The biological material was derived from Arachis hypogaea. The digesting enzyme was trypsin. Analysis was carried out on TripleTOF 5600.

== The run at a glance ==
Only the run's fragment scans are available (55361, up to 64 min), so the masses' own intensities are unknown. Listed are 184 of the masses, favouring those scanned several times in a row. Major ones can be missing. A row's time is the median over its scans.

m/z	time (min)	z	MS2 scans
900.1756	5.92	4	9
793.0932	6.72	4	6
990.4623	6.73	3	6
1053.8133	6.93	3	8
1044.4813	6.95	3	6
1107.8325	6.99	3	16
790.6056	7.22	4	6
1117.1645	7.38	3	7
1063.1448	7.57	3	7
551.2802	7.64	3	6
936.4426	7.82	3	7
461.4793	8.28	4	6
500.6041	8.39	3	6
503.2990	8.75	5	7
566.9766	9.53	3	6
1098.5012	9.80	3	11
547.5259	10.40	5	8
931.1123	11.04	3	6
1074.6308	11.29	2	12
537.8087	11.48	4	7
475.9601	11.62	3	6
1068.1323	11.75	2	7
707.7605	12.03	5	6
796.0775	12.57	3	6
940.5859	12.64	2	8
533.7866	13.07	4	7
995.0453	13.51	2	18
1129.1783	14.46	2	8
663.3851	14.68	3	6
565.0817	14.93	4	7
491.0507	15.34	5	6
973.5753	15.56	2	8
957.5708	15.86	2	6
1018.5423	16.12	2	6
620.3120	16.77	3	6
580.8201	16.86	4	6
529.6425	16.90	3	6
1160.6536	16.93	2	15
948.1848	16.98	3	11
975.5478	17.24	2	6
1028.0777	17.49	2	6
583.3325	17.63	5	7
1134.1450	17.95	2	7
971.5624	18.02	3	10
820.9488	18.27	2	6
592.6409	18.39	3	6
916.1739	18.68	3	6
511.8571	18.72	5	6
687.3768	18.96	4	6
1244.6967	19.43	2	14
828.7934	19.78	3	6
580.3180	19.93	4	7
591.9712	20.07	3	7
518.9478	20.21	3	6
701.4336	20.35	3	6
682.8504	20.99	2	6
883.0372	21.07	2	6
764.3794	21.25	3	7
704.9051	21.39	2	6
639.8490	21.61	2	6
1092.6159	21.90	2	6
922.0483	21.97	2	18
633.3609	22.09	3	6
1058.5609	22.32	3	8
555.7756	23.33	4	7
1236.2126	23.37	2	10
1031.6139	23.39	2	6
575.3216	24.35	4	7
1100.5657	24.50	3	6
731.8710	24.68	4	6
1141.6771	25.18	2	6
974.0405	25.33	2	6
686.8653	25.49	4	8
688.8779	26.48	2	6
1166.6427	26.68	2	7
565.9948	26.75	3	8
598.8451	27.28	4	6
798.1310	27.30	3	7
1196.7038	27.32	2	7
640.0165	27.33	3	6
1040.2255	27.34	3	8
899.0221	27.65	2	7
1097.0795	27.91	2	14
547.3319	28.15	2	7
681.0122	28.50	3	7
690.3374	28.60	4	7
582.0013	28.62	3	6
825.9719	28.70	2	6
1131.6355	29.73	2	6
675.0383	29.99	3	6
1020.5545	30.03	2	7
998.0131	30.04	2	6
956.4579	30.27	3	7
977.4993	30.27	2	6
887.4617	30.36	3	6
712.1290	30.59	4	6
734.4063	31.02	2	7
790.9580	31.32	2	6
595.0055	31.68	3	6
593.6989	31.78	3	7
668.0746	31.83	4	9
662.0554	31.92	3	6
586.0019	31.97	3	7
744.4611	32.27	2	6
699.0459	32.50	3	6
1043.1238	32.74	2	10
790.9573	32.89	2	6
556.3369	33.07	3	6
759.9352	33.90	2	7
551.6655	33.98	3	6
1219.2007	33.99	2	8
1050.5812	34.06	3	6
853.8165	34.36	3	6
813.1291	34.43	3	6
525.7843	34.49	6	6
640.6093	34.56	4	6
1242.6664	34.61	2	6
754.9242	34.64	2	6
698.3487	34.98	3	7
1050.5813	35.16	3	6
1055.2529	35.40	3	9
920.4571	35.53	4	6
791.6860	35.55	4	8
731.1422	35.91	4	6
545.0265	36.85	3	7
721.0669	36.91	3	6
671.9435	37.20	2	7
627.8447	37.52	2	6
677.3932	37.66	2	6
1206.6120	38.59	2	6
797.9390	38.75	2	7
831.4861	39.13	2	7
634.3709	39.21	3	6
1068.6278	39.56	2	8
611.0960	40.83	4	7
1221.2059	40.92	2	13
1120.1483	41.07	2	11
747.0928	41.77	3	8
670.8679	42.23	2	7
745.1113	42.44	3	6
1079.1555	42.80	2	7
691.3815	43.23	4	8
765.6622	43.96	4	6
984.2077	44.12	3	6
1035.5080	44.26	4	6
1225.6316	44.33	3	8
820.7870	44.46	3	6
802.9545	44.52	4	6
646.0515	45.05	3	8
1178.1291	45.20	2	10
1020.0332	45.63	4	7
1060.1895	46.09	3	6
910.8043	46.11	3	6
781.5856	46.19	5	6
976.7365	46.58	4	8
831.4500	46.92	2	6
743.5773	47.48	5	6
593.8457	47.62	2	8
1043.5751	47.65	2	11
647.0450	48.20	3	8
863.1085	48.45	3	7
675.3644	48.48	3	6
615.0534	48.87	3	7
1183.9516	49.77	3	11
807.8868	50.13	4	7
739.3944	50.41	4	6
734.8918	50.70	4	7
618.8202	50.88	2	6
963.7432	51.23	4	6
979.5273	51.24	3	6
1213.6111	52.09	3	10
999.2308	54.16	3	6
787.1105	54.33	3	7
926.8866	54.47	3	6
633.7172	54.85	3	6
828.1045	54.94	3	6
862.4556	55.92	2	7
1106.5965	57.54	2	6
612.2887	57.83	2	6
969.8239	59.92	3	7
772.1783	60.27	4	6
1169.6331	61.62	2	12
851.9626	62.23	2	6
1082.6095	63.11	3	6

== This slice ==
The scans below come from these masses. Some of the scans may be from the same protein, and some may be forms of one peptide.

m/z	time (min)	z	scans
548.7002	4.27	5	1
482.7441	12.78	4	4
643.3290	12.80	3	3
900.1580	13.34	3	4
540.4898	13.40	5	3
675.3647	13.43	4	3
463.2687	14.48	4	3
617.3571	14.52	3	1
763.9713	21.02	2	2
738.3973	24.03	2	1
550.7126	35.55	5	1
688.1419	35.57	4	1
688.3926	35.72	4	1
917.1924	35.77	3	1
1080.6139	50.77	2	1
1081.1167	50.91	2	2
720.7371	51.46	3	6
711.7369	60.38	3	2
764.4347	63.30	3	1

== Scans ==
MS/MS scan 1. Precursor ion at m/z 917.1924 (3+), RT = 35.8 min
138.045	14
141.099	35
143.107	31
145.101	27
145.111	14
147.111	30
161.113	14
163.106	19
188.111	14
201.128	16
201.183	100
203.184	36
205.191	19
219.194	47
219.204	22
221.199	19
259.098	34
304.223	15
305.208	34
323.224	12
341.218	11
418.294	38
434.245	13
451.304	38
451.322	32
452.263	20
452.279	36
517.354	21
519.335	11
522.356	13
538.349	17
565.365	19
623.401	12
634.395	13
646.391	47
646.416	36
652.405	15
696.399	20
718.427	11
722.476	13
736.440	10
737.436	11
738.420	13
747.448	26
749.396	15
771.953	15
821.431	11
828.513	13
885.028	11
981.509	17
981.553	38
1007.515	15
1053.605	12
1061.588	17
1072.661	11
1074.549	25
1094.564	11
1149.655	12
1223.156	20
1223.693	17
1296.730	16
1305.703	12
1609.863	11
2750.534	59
Assigned peaks:
451.322 → y1 +K(+304.21)
522.356 → y2 +A
623.401 → y3 +T
738.420 → y4 +D
981.509 → y7 +GEG
1149.655 → y16++
452.279 → b1 +(+304.21)-F
565.365 → b2 +L
652.405 → b3 +S
981.553 → b6 +LTD
771.953 → b8++ +K(+304.21)E
885.028 → b10++ +IL
634.395 → b3-H2O
Plausible peptides: {"(+304.21)-FLSLTDK(+304.21)EILGEGDTAK(+304.21)": "99%"}
Source protein: Endoplasmin homolog (Ahy_A07g034704, A0A445CCH7)

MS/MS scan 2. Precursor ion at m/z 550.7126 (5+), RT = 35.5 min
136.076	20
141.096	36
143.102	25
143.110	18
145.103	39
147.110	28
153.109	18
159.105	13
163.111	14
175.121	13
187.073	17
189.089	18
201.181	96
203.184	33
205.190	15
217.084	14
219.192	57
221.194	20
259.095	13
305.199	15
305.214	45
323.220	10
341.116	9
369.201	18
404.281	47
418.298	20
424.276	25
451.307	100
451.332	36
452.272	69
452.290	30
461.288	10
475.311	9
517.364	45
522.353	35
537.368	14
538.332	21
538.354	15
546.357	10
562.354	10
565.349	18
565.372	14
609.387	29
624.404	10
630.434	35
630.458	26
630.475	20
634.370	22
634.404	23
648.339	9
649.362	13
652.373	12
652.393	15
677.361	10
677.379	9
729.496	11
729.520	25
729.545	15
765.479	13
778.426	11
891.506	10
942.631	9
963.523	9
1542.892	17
Same neutral mass as scan 1, at another charge and at about the same time. Recurring here: that scan's b2, b3 and y2.
Assigned peaks:
522.353 → y2 +AK(+304.21)
565.372 → b2 +(+304.21)-FL
652.393 → b3 +S
765.479 → b4 +L
1542.892 → b8
778.426 → y5-NH3
537.368 → a2
624.404 → a3
Plausible peptides: {"(+304.21)-FLSLTDK(+304.21)EILGEGDTAK(+304.21)": "90%"}
Source protein: Endoplasmin homolog (Ahy_A07g034704, A0A445CCH7)

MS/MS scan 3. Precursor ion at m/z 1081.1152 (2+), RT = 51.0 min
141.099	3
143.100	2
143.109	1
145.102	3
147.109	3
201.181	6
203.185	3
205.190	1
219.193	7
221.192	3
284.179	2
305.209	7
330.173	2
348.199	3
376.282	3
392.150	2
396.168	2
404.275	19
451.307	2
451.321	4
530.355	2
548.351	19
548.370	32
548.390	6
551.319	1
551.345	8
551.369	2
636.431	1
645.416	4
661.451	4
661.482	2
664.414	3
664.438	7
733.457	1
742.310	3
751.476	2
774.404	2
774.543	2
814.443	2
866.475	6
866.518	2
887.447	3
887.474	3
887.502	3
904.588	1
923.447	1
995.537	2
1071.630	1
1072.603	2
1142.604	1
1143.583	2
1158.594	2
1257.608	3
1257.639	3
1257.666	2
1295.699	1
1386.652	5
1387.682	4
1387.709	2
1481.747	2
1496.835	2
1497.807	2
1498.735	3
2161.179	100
Assigned peaks:
451.321 → y1 +K(+304.21)
548.370 → y2 +P
661.451 → y3 +L
774.543 → y4 +L
404.275 → b1 +(+304.21)-V
551.345 → b2 +F
664.438 → b3 +I
751.476 → b4 +S
995.537 → b6 +DE
1142.604 → b7 +F
1257.639 → b8 +D
1386.652 → b9 +E
733.457 → b4-H2O
1481.747 → b10-H2O
376.282 → a1
636.431 → a3
Plausible peptides: {"(+304.21)-VFISDEFDELLPK(+304.21) isolated at M+1": "99%"}
Source protein: Endoplasmin homolog (Ahy_A07g034704, A0A445CCH7)

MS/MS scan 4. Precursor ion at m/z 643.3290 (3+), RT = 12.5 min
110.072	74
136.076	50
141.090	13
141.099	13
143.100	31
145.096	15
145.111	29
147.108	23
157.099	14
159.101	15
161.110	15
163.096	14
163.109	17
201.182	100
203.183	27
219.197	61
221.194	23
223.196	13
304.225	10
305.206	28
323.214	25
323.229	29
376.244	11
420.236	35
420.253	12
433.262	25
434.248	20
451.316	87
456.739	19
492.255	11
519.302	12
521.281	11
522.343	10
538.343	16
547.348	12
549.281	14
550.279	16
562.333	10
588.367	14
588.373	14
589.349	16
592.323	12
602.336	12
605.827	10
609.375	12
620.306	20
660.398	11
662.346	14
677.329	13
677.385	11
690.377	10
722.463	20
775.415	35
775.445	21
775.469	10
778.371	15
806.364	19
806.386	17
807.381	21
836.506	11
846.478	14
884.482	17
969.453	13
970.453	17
Assigned peaks:
451.316 → y1 +K(+304.21)
588.373 → y2 +H
846.478 → y4 +EE
420.236 → b1 +(+304.21)-D
549.281 → b2 +E
677.329 → b4 +AG
806.386 → b5 +E
969.453 → b6 +Y
521.281 → a2
592.323 → a3
110.072 → imm. H
136.076 → imm. Y
Plausible peptides: {"(+304.21)-DEAGEYLEEHK(+304.21)": "99%"}
Source protein: Endoplasmin homolog (Ahy_A07g034704, A0A445CCH7)

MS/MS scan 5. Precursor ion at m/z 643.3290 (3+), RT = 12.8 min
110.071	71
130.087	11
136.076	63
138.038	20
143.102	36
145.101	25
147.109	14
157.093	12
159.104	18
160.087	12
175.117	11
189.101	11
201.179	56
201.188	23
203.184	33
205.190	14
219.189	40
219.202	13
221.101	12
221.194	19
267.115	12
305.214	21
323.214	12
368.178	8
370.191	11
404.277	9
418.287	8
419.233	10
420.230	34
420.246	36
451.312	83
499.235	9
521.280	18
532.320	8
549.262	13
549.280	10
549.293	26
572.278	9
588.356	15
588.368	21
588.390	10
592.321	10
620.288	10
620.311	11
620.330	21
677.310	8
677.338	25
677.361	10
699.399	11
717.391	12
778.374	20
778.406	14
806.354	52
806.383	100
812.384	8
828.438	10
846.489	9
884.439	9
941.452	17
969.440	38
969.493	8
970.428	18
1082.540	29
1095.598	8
The same precursor as scan 4 and at about the same time. Recurring here: that scan's b1, b2, b4, b5, b6, y1 and y2.
Assigned peaks:
451.312 → y1 +K(+304.21)
588.368 → y2 +H
420.246 → b1 +(+304.21)-D
549.280 → b2 +E
620.311 → b3 +A
677.338 → b4 +G
806.383 → b5 +E
969.440 → b6 +Y
1082.540 → b7 +L
699.399 → y3-H2O
828.438 → y4-H2O
521.280 → a2
592.321 → a3
941.452 → a6
110.071 → imm. H
136.076 → imm. Y
305.214 → tag ion
Plausible peptides: {"(+304.21)-DEAGEYLEEHK(+304.21)": "99%"}
Source protein: Endoplasmin homolog (Ahy_A07g034704, A0A445CCH7)

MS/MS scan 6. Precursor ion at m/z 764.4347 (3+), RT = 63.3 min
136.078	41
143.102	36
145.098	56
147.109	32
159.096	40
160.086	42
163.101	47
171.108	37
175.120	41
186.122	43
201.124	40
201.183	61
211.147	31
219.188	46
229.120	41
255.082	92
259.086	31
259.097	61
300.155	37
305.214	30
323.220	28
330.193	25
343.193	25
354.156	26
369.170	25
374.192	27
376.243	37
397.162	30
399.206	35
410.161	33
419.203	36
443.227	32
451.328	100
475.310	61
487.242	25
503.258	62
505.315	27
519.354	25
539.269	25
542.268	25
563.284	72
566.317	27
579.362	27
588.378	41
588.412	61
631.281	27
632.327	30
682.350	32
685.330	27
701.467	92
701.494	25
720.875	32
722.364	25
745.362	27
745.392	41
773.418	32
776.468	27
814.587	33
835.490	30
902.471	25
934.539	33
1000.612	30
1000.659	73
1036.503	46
Assigned peaks:
175.120 → y1 +R
503.258 → y4 +NVD
745.392 → y6 +LE
1036.503 → y8 +YQ
376.243 → b1 +(+304.21)-A
475.310 → b2 +V
588.412 → b3 +L
701.494 → b4 +L
136.078 → imm. Y
305.214 → tag ion
Plausible peptides: {"(+304.21)-AVLLLADLAAYQLENVDR": "90%"}
Source protein: Nucleotide exchange factor Fes1 domain-containing protein (Ahy_B04g069040, A0A444ZBH4)

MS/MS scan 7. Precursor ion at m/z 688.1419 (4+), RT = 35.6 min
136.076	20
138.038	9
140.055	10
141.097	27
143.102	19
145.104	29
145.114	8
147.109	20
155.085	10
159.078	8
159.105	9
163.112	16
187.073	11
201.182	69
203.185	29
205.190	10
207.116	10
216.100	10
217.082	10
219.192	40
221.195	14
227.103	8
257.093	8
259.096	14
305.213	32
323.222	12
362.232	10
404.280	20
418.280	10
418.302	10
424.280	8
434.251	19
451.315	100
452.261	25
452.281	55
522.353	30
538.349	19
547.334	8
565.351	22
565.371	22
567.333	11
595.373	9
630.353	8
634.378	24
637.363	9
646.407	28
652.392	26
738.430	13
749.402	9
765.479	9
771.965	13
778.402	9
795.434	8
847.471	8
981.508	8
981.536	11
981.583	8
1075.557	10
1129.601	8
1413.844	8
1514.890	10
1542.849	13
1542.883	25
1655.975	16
Same neutral mass as scan 2, at another charge and at about the same time. Recurring here: that scan's b2, b3, b4, b8 and y2.
Assigned peaks:
451.315 → y1 +K(+304.21)
522.353 → y2 +A
738.430 → y4 +DT
981.508 → y7 +GEG
452.281 → b1 +(+304.21)-F
565.371 → b2 +L
652.392 → b3 +S
765.479 → b4 +L
1413.844 → b7 +TDK(+304.21)
1542.883 → b8 +E
771.965 → b8++
1655.975 → b9 +I
634.378 → b3-H2O
424.280 → a1
1514.890 → a8
305.213 → tag ion
Plausible peptides: {"(+304.21)-FLSLTDK(+304.21)EILGEGDTAK(+304.21)": "99%"}
Source protein: Endoplasmin homolog (Ahy_A07g034704, A0A445CCH7)

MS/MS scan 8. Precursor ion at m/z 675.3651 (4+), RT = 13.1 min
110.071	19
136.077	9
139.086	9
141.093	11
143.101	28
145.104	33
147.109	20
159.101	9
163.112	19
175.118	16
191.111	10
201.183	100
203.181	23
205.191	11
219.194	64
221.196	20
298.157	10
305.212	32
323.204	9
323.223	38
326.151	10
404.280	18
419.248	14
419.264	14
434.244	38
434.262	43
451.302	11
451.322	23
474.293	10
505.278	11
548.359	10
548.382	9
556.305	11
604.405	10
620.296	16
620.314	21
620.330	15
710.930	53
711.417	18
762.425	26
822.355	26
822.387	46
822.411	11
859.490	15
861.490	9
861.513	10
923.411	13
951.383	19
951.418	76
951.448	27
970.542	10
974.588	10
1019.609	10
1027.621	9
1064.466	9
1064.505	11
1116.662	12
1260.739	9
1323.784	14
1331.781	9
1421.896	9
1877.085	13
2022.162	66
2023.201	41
Assigned peaks:
451.322 → y1 +K(+304.21)
1323.784 → y6
710.930 → y7++ +P
474.293 → y7+++
1877.085 → y11
434.262 → b1 +(+304.21)-E
620.314 → b3 +AD
822.387 → b5 +SD
951.418 → b6 +E
1064.505 → b7 +L
305.212 → tag ion
Plausible peptides: {"(+304.21)-EADSDELVDPPK(+304.21)VEDK(+304.21)": "99%"}
Source protein: Endoplasmin homolog (Ahy_A07g034704, A0A445CCH7)

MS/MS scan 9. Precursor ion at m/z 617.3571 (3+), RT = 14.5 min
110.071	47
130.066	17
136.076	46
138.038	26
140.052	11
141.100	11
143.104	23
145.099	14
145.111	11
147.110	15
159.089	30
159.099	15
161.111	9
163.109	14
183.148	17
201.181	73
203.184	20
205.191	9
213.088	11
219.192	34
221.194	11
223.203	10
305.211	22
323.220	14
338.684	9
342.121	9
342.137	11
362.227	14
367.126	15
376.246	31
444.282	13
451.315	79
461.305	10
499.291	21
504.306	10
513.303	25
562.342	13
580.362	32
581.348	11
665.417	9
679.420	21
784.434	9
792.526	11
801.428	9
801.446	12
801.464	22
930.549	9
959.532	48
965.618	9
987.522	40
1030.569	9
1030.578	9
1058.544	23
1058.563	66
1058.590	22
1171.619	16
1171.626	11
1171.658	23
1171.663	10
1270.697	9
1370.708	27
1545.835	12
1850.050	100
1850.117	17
Assigned peaks:
451.315 → y1 +K(+304.21)
580.362 → y2 +E
679.420 → y3 +V
792.526 → y4 +L
461.305 → b1 +(+304.21)-R
801.446 → b4 +PEN
987.522 → b5 +W
1058.563 → b6 +A
1171.658 → b7 +L
1270.697 → b8 +V
562.342 → y2-H2O
784.434 → b4-NH3
959.532 → a5
1030.569 → a6
1850.050 → precursor
159.089 → imm. W
305.211 → tag ion
Plausible peptides: {"(+304.21)-RPENWALVEK(+304.21)": "99%"}
Source protein: Adenosine kinase (Ahy_A02g005504, A0A445E7D6)

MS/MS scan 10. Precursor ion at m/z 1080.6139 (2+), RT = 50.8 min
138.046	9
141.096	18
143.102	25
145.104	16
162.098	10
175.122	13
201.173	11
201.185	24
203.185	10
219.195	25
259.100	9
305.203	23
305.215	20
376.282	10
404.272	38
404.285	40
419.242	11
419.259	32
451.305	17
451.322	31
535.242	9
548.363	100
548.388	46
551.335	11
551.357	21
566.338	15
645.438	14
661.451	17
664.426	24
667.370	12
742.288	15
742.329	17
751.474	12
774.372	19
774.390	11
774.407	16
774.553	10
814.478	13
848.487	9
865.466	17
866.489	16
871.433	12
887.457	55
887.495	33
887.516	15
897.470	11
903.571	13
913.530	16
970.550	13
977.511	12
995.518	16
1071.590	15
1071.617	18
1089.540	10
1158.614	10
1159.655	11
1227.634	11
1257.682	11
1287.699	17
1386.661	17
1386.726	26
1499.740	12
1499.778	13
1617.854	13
Assigned peaks:
451.322 → y1 +K(+304.21)
548.363 → y2 +P
661.451 → y3 +L
774.553 → y4 +L
903.571 → y5 +E
404.285 → b1 +(+304.21)-V
551.357 → b2 +F
664.426 → b3 +I
751.474 → b4 +S
866.489 → b5 +D
995.518 → b6 +E
1386.661 → b9 +FDE
1499.740 → b10 +L
848.487 → b5-H2O
977.511 → b6-H2O
376.282 → a1
1071.590 → precursor-H2O++
Plausible peptides: {"(+304.21)-VFISDEFDELLPK(+304.21)": "99%"}
Source protein: Endoplasmin homolog (Ahy_A07g034704, A0A445CCH7)
Likely interfering peptide: (+304.21)-NPEEIPWGSAGADIIVESTGVFTDK(+304.21) [z=3] - y2 566.338, b4 774.390, y5 913.530, y6 970.550, y10 1386.726

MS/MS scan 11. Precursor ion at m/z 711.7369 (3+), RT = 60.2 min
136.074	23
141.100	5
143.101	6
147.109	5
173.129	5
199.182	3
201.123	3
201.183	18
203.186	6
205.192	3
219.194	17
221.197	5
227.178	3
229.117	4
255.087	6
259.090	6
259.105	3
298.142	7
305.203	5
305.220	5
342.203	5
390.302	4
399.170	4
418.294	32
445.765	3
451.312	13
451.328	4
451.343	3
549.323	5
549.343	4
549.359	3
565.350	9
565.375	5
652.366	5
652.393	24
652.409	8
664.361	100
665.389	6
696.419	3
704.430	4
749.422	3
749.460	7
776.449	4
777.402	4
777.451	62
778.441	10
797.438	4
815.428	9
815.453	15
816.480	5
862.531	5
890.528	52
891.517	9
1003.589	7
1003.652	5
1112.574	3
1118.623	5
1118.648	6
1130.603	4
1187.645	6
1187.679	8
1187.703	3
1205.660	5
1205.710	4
Assigned peaks:
451.312 → y1 +K(+304.21)
565.350 → y2 +N
652.393 → y3 +S
815.453 → y4 +Y
1130.603 → y7 +N(+0.98)SL
418.294 → b1 +(+304.21)-L
549.343 → b2 +M
664.361 → b3 +D
777.451 → b4 +I
890.528 → b5 +L
1118.648 → b7 +IN(+0.98)
1205.660 → b8 +S
797.438 → y4-H2O
1112.574 → y7-H2O
1187.679 → b8-H2O
390.302 → a1
862.531 → a5
173.129 → int SL-CO
201.123 → int SL
229.117 → int DI
342.203 → int DIL
136.074 → imm. Y
Plausible peptides: {"(+304.21)-LMDILIN(+0.98)SLYSNK(+304.21)": "98%"}
Source protein: Endoplasmin homolog (Ahy_A07g034704, A0A445CCH7)

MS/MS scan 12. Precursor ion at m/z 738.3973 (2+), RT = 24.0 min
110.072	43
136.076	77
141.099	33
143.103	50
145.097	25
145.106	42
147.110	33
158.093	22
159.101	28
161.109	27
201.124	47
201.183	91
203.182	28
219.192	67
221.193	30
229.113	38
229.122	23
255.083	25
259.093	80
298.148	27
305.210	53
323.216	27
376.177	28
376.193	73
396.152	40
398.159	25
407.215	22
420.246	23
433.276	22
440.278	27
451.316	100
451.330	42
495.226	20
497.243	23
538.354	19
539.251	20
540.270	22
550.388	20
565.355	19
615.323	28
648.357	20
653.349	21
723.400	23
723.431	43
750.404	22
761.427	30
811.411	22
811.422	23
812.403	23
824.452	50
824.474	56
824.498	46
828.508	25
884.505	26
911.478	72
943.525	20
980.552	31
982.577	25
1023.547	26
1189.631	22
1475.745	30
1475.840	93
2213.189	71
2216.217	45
Assigned peaks:
451.316 → y1 +K(+304.21)
565.355 → y2 +N
723.431 → y4 +GT
824.474 → y5 +T
229.122 → b2 +DI
376.193 → b3 +F
539.251 → b4 +Y
201.124 → a2
136.076 → imm. Y
Plausible peptides: {"DIFYITGTNK(+304.21)": "99%"}
Source protein: Endoplasmin homolog (Ahy_A07g034704, A0A445CCH7)

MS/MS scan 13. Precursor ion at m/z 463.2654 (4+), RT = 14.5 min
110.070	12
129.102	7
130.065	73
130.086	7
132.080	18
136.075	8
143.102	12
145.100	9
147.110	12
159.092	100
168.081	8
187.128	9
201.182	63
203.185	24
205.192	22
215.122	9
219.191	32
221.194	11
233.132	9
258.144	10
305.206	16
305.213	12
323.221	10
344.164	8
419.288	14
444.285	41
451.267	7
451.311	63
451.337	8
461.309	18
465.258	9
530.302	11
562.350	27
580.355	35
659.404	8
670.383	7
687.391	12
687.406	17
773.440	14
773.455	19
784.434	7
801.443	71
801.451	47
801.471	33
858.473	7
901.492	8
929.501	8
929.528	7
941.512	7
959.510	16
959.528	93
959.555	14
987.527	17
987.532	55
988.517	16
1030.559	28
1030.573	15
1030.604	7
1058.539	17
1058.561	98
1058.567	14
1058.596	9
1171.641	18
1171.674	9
Same neutral mass as scan 9, in a different charge state and at about the same time. The peaks in common include scan 9's b1, b4, b5, b6, b7, y1 and y2.
Assigned peaks:
451.311 → y1 +K(+304.21)
580.355 → y2 +E
461.309 → b1 +(+304.21)-R
687.406 → b3 +PE
801.451 → b4 +N
987.532 → b5 +W
1058.567 → b6 +A
1171.641 → b7 +L
562.350 → y2-H2O
670.383 → b3-NH3
784.434 → b4-NH3
659.404 → a3
773.455 → a4
959.528 → a5
1030.573 → a6
159.092 → imm. W
305.213 → tag ion
Plausible peptides: {"(+304.21)-RPENWALVEK(+304.21)": "99%"}
Source protein: Adenosine kinase (Ahy_A02g005504, A0A445E7D6)

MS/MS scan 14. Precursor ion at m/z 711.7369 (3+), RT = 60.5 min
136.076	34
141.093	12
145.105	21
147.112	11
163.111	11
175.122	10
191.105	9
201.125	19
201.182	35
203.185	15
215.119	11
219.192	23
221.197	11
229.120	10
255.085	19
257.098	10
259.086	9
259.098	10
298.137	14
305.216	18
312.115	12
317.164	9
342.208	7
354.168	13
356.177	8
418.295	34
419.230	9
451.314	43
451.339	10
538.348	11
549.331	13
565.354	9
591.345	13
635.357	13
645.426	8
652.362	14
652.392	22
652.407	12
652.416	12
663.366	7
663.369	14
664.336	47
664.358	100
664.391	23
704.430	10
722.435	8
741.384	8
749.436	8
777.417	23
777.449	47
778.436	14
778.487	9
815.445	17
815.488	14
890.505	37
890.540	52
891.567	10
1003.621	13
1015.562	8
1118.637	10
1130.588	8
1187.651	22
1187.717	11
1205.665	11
The same precursor as scan 11 and at about the same time. Shared peaks include scan 11's b5, b7, b8, y1, y2, y3, y4 and y7.
Assigned peaks:
451.314 → y1 +K(+304.21)
565.354 → y2 +N
652.392 → y3 +S
815.445 → y4 +Y
1015.562 → y6 +SL
1130.588 → y7 +N(+0.98)
418.295 → b1 +(+304.21)-L
549.331 → b2 +M
664.358 → b3 +D
777.449 → b4 +I
890.540 → b5 +L
1003.621 → b6 +I
1118.637 → b7 +N(+0.98)
1205.665 → b8 +S
635.357 → y3-NH3
1187.651 → b8-H2O
136.076 → imm. Y
Plausible peptides: {"(+304.21)-LMDILIN(+0.98)SLYSNK(+304.21)": "99%"}
Source protein: Endoplasmin homolog (Ahy_A07g034704, A0A445CCH7)

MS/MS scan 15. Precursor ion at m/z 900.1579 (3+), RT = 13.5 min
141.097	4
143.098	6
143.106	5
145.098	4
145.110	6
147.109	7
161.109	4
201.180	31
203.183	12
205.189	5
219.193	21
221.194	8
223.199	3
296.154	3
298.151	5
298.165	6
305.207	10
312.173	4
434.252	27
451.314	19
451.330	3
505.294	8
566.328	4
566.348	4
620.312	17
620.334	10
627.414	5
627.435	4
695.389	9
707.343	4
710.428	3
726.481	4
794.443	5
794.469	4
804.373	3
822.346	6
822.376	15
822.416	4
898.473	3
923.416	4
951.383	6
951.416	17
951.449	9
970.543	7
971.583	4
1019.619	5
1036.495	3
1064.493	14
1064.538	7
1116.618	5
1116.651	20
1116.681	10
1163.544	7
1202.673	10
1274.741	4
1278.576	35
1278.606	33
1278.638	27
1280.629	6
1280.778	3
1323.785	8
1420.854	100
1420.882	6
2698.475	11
The same neutral mass as scan 8, at another charge and at about the same time. Recurring here: scan 8's b1, b3, b5, b6, b7, y1 and y6.
Assigned peaks:
451.314 → y1 +K(+304.21)
566.348 → y2 +D
695.389 → y3 +E
794.443 → y4 +V
1323.785 → y6 +PK(+304.21)
1420.854 → y7 +P
434.252 → b1 +(+304.21)-E
505.294 → b2 +A
620.312 → b3 +D
707.343 → b4 +S
822.376 → b5 +D
951.416 → b6 +E
1064.493 → b7 +L
1163.544 → b8 +V
1278.606 → b9 +D
804.373 → b5-H2O
923.416 → a6
726.481 → int PPK(+304.21)V
970.543 → int PPK(+304.21)VED
Plausible peptides: {"(+304.21)-EADSDELVDPPK(+304.21)VEDK(+304.21)": "99%"}
Source protein: Endoplasmin homolog (Ahy_A07g034704, A0A445CCH7)

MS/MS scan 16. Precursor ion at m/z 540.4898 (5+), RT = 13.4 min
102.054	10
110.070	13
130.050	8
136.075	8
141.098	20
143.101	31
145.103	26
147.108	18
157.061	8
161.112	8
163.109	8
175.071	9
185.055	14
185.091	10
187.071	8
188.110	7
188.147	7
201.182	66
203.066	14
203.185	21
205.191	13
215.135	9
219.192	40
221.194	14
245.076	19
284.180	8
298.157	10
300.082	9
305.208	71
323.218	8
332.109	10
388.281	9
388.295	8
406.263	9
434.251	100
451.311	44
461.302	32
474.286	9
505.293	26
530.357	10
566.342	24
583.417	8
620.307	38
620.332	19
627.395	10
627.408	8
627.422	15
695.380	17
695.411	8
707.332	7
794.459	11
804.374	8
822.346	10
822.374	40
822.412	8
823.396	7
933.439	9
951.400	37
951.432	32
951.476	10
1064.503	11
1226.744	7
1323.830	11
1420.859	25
The same neutral mass as scan 8, at another charge and at about the same time. Recurring here: scan 8's b1, b5, b6, b7, y1 and y7+++.
Assigned peaks:
451.311 → y1 +K(+304.21)
566.342 → y2 +D
695.380 → y3 +E
794.459 → y4 +V
1226.744 → y5 +K(+304.21)
1323.830 → y6 +P
1420.859 → y7 +P
474.286 → y7+++
434.251 → b1 +(+304.21)-E
505.293 → b2 +A
822.374 → b5 +DSD
951.432 → b6 +E
1064.503 → b7 +L
804.374 → b5-H2O
406.263 → a1
332.109 → int SDE
627.408 → int PPK(+304.21)
102.054 → imm. E
305.208 → tag ion
Plausible peptides: {"(+304.21)-EADSDELVDPPK(+304.21)VEDK(+304.21)": "99%"}
Source protein: Endoplasmin homolog (Ahy_A07g034704, A0A445CCH7)

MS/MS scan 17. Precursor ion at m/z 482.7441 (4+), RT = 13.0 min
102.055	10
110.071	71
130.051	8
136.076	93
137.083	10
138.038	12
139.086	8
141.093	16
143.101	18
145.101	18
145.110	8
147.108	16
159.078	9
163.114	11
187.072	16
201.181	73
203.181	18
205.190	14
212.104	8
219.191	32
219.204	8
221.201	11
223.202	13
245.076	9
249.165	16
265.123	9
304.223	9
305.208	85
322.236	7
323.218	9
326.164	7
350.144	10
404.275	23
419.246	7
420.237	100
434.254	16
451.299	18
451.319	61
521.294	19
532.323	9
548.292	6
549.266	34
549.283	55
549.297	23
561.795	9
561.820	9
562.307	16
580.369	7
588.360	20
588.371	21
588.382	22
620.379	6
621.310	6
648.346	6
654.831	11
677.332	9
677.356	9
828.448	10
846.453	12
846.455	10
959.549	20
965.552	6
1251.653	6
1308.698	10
The same neutral mass as scan 4, at another charge. Recurring here: scan 4's b1, b2, b4, y1 and y2.
Assigned peaks:
451.319 → y1 +K(+304.21)
588.382 → y2 +H
846.455 → y4 +EE
959.549 → y5 +L
1251.653 → y7 +EY
1308.698 → y8 +G
654.831 → y8++
420.237 → b1 +(+304.21)-D
549.283 → b2 +E
677.332 → b4 +AG
828.448 → y4-H2O
521.294 → a2
102.055 → imm. E
110.071 → imm. H
136.076 → imm. Y
Plausible peptides: {"(+304.21)-DEAGEYLEEHK(+304.21)": "99%"}
Source protein: Endoplasmin homolog (Ahy_A07g034704, A0A445CCH7)

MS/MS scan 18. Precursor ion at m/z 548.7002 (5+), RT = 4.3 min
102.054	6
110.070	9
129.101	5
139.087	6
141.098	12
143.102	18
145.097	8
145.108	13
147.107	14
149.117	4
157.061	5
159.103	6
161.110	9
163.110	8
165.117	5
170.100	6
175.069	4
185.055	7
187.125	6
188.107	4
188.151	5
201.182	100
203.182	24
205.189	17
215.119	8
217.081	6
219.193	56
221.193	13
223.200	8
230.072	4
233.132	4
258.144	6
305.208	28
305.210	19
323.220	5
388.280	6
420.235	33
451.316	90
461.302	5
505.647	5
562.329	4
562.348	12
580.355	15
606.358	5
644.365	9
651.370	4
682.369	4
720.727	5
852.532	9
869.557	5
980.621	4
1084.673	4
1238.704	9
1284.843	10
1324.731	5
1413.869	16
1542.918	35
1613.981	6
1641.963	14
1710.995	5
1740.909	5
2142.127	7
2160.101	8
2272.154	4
Assigned peaks:
451.316 → y1 +K(+304.21)
580.355 → y2 +E
420.235 → b1 +(+304.21)-D
852.532 → b2 +K(+304.21)
1284.843 → b3 +K(+304.21)
1413.869 → b4 +E
1542.918 → b5 +E
1641.963 → b6 +V
644.365 → b9+++ +SSD
682.369 → b10+++ +N
2160.101 → b11 +D
720.727 → b11+++
562.348 → y2-H2O
1710.995 → b7-H2O
2142.127 → b11-H2O
2272.154 → b12-NH3
1613.981 → a6
102.054 → imm. E
305.210 → tag ion
Plausible peptides: {"(+304.21)-DK(+304.21)K(+304.21)EEVSSDNDEK(+304.21)": "99%"}
Source protein: Endoplasmin homolog (Ahy_A07g034704, A0A445CCH7)

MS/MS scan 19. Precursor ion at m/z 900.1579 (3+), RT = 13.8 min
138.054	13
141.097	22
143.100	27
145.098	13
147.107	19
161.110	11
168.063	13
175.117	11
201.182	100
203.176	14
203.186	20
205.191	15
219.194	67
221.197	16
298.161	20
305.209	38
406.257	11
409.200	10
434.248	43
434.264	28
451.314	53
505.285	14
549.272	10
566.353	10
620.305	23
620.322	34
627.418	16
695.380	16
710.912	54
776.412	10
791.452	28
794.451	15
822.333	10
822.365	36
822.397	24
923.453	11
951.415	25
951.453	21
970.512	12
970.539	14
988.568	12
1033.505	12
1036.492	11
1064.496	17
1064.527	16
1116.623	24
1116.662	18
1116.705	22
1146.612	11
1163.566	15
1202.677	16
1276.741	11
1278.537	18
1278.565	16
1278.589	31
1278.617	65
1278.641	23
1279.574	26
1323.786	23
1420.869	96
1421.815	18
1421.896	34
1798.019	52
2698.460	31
Same precursor as scan 15 and at about the same time. The peaks in common include scan 15's b8, b9, y1, y2, y3, y4, y6 and y7.
Assigned peaks:
451.314 → y1 +K(+304.21)
566.353 → y2 +D
695.380 → y3 +E
794.451 → y4 +V
1323.786 → y6 +PK(+304.21)
1420.869 → y7 +P
434.248 → b1 +(+304.21)-E
505.285 → b2 +A
620.322 → b3 +D
822.365 → b5 +SD
951.415 → b6 +E
1064.496 → b7 +L
1163.566 → b8 +V
1278.589 → b9 +D
406.257 → a1
970.539 → int PPK(+304.21)VED
305.209 → tag ion
Plausible peptides: {"(+304.21)-EADSDELVDPPK(+304.21)VEDK(+304.21)": "99%"}
Source protein: Endoplasmin homolog (Ahy_A07g034704, A0A445CCH7)

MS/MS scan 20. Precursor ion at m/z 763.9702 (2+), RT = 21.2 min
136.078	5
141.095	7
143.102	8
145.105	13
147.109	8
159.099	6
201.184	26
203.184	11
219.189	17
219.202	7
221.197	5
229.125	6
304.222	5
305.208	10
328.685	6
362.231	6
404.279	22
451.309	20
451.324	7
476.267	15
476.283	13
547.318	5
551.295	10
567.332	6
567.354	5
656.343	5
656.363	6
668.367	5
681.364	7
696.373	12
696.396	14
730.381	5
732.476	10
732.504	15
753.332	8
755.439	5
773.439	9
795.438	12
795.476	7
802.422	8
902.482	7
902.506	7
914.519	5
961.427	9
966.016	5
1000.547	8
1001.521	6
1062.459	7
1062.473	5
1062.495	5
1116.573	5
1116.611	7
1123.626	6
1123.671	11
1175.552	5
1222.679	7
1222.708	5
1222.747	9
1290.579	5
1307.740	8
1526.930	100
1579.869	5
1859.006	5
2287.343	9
Assigned peaks:
451.324 → y1 +K(+304.21)
732.504 → y4 +PAL
1123.671 → y7 +YEV
404.279 → b1 +(+304.21)-V
567.354 → b2 +Y
696.396 → b3 +E
795.476 → b4 +V
136.078 → imm. Y
Plausible peptides: {"(+304.21)-VYEVPALK(+304.21)": "90%"}
Source protein: Large ribosomal subunit protein uL15/eL18 domain-containing protein (Ahy_B06g081003, A0A444YJV3)

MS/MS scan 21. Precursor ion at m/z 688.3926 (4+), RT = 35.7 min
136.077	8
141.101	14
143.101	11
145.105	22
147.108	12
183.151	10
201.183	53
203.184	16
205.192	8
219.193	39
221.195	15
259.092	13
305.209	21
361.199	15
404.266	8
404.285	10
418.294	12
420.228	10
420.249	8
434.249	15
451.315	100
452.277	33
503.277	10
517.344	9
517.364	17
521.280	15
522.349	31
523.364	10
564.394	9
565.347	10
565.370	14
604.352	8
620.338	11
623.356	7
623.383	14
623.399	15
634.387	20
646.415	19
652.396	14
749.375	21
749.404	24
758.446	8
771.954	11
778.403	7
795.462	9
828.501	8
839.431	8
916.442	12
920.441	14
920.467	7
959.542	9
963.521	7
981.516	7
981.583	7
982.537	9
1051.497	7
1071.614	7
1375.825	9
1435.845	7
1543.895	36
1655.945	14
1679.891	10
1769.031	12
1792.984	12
Assigned peaks:
451.315 → y1 +K(+304.21)
522.349 → y2 +A
623.399 → y3 +T
795.462 → y5 +GD
981.516 → y7 +GE
604.352 → y9++ +IL
1769.031 → y11 +K(+304.21)E
452.277 → b1 +(+304.21)-F
565.370 → b2 +L
652.396 → b3 +S
771.954 → b8++
828.501 → b9++ +I
361.199 → y4-NH3++
963.521 → y7-H2O
634.387 → b3-H2O
Plausible peptides: {"(+304.21)-FLSLTDK(+304.21)EILGEGDTAK(+304.21) isolated at M+1": "99%"}
Source protein: Endoplasmin homolog (Ahy_A07g034704, A0A445CCH7)

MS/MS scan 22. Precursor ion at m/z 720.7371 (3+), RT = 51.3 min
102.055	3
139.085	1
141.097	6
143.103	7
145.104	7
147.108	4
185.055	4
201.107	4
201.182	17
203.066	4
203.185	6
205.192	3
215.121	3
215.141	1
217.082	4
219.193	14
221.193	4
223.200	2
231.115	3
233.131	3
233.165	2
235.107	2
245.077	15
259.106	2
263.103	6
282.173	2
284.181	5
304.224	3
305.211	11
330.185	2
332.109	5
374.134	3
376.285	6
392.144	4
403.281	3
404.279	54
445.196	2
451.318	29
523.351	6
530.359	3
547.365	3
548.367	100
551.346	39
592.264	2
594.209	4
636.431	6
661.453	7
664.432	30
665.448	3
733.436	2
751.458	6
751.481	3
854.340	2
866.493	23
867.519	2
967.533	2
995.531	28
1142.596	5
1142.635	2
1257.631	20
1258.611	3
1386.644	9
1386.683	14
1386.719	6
Same neutral mass as scan 10, in a different charge state. Shared peaks include that scan's b3, b4, b5, b6, b9, y1, y2 and y3.
Assigned peaks:
451.318 → y1 +K(+304.21)
548.367 → y2 +P
661.453 → y3 +L
404.279 → b1 +(+304.21)-V
551.346 → b2 +F
664.432 → b3 +I
751.458 → b4 +S
866.493 → b5 +D
995.531 → b6 +E
1142.596 → b7 +F
1257.631 → b8 +D
1386.683 → b9 +E
530.359 → y2-H2O
376.285 → a1
523.351 → a2
636.431 → a3
967.533 → a6
185.055 → int SD-H2O
203.066 → int SD
217.082 → int DE-CO
235.107 → int FD-CO
245.077 → int DE
263.103 → int FD
332.109 → int SDE
374.134 → int DEF-H2O
392.144 → int DEF
102.055 → imm. E
305.211 → tag ion
Plausible peptides: {"(+304.21)-VFISDEFDELLPK(+304.21)": "99%"}
Source protein: Endoplasmin homolog (Ahy_A07g034704, A0A445CCH7)

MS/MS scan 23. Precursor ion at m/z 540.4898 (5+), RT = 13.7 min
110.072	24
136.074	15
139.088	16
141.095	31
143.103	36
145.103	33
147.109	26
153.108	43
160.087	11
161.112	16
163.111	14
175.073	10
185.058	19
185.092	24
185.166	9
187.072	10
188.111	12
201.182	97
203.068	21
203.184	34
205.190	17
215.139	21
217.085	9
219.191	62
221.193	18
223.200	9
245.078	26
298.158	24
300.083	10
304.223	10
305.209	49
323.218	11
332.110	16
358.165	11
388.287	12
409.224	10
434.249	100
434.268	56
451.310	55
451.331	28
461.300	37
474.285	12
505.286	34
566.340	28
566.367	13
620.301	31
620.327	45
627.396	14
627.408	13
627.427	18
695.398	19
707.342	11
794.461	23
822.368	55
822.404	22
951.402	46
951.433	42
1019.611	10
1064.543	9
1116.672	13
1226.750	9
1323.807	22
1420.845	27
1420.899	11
The same precursor as scan 16 and at about the same time. Recurring here: that scan's b6, y1, y2, y4, y5, y6, y7 and y7+++.
Assigned peaks:
451.310 → y1 +K(+304.21)
566.340 → y2 +D
695.398 → y3 +E
794.461 → y4 +V
1226.750 → y5 +K(+304.21)
1323.807 → y6 +P
1420.845 → y7 +P
474.285 → y7+++
434.249 → b1 +(+304.21)-E
505.286 → b2 +A
620.327 → b3 +D
707.342 → b4 +S
822.368 → b5 +D
951.433 → b6 +E
627.408 → int PPK(+304.21)
305.209 → tag ion
Plausible peptides: {"(+304.21)-EADSDELVDPPK(+304.21)VEDK(+304.21)": "99%"}
Source protein: Endoplasmin homolog (Ahy_A07g034704, A0A445CCH7)

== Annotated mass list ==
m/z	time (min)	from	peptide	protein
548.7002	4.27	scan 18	(+304.21)-DK(+304.21)K(+304.21)EEVSSDNDEK(+304.21)	Endoplasmin homolog (A0A445CCH7)
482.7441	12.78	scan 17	(+304.21)-DEAGEYLEEHK(+304.21)	Endoplasmin homolog (A0A445CCH7)
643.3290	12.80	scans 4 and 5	(+304.21)-DEAGEYLEEHK(+304.21)	Endoplasmin homolog (A0A445CCH7)
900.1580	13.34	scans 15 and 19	(+304.21)-EADSDELVDPPK(+304.21)VEDK(+304.21)	Endoplasmin homolog (A0A445CCH7)
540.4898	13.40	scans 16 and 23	(+304.21)-EADSDELVDPPK(+304.21)VEDK(+304.21)	Endoplasmin homolog (A0A445CCH7)
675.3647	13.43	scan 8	(+304.21)-EADSDELVDPPK(+304.21)VEDK(+304.21)	Endoplasmin homolog (A0A445CCH7)
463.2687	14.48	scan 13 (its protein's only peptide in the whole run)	(+304.21)-RPENWALVEK(+304.21)	Adenosine kinase (A0A445E7D6) (rests on one peptide)
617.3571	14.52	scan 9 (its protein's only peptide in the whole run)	(+304.21)-RPENWALVEK(+304.21)	Adenosine kinase (A0A445E7D6) (rests on one peptide)
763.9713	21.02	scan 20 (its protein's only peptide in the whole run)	(+304.21)-VYEVPALK(+304.21)	Large ribosomal subunit protein uL15/eL18 domain-containing protein (A0A444YJV3) (rests on one peptide)
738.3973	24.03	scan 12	DIFYITGTNK(+304.21)	Endoplasmin homolog (A0A445CCH7)
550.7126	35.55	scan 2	(+304.21)-FLSLTDK(+304.21)EILGEGDTAK(+304.21)	Endoplasmin homolog (A0A445CCH7)
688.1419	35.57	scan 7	(+304.21)-FLSLTDK(+304.21)EILGEGDTAK(+304.21)	Endoplasmin homolog (A0A445CCH7)
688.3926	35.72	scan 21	(+304.21)-FLSLTDK(+304.21)EILGEGDTAK(+304.21) isolated at M+1	Endoplasmin homolog (A0A445CCH7)
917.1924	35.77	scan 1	(+304.21)-FLSLTDK(+304.21)EILGEGDTAK(+304.21)	Endoplasmin homolog (A0A445CCH7)
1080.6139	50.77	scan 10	(+304.21)-VFISDEFDELLPK(+304.21)	Endoplasmin homolog (A0A445CCH7)
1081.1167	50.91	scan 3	(+304.21)-VFISDEFDELLPK(+304.21) isolated at M+1	Endoplasmin homolog (A0A445CCH7)
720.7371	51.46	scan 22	(+304.21)-VFISDEFDELLPK(+304.21)	Endoplasmin homolog (A0A445CCH7)
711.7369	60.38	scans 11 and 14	(+304.21)-LMDILIN(+0.98)SLYSNK(+304.21)	Endoplasmin homolog (A0A445CCH7)
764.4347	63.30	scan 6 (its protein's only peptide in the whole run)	(+304.21)-AVLLLADLAAYQLENVDR	Nucleotide exchange factor Fes1 domain-containing protein (A0A444ZBH4) (rests on one peptide)

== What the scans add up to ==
- Scans 1, 2, 3, 4, 5, 7, 8, 10, 11, 12, 14, 15, 16, 17, 18, 19, 21, 22 and 23: 7 peptides of Endoplasmin homolog (Ahy_A07g034704, A0A445CCH7). These scans cover residues 31-46, 89-101, 121-137, 255-265, 422-434, 493-505 and 565-574 of its 805 residues.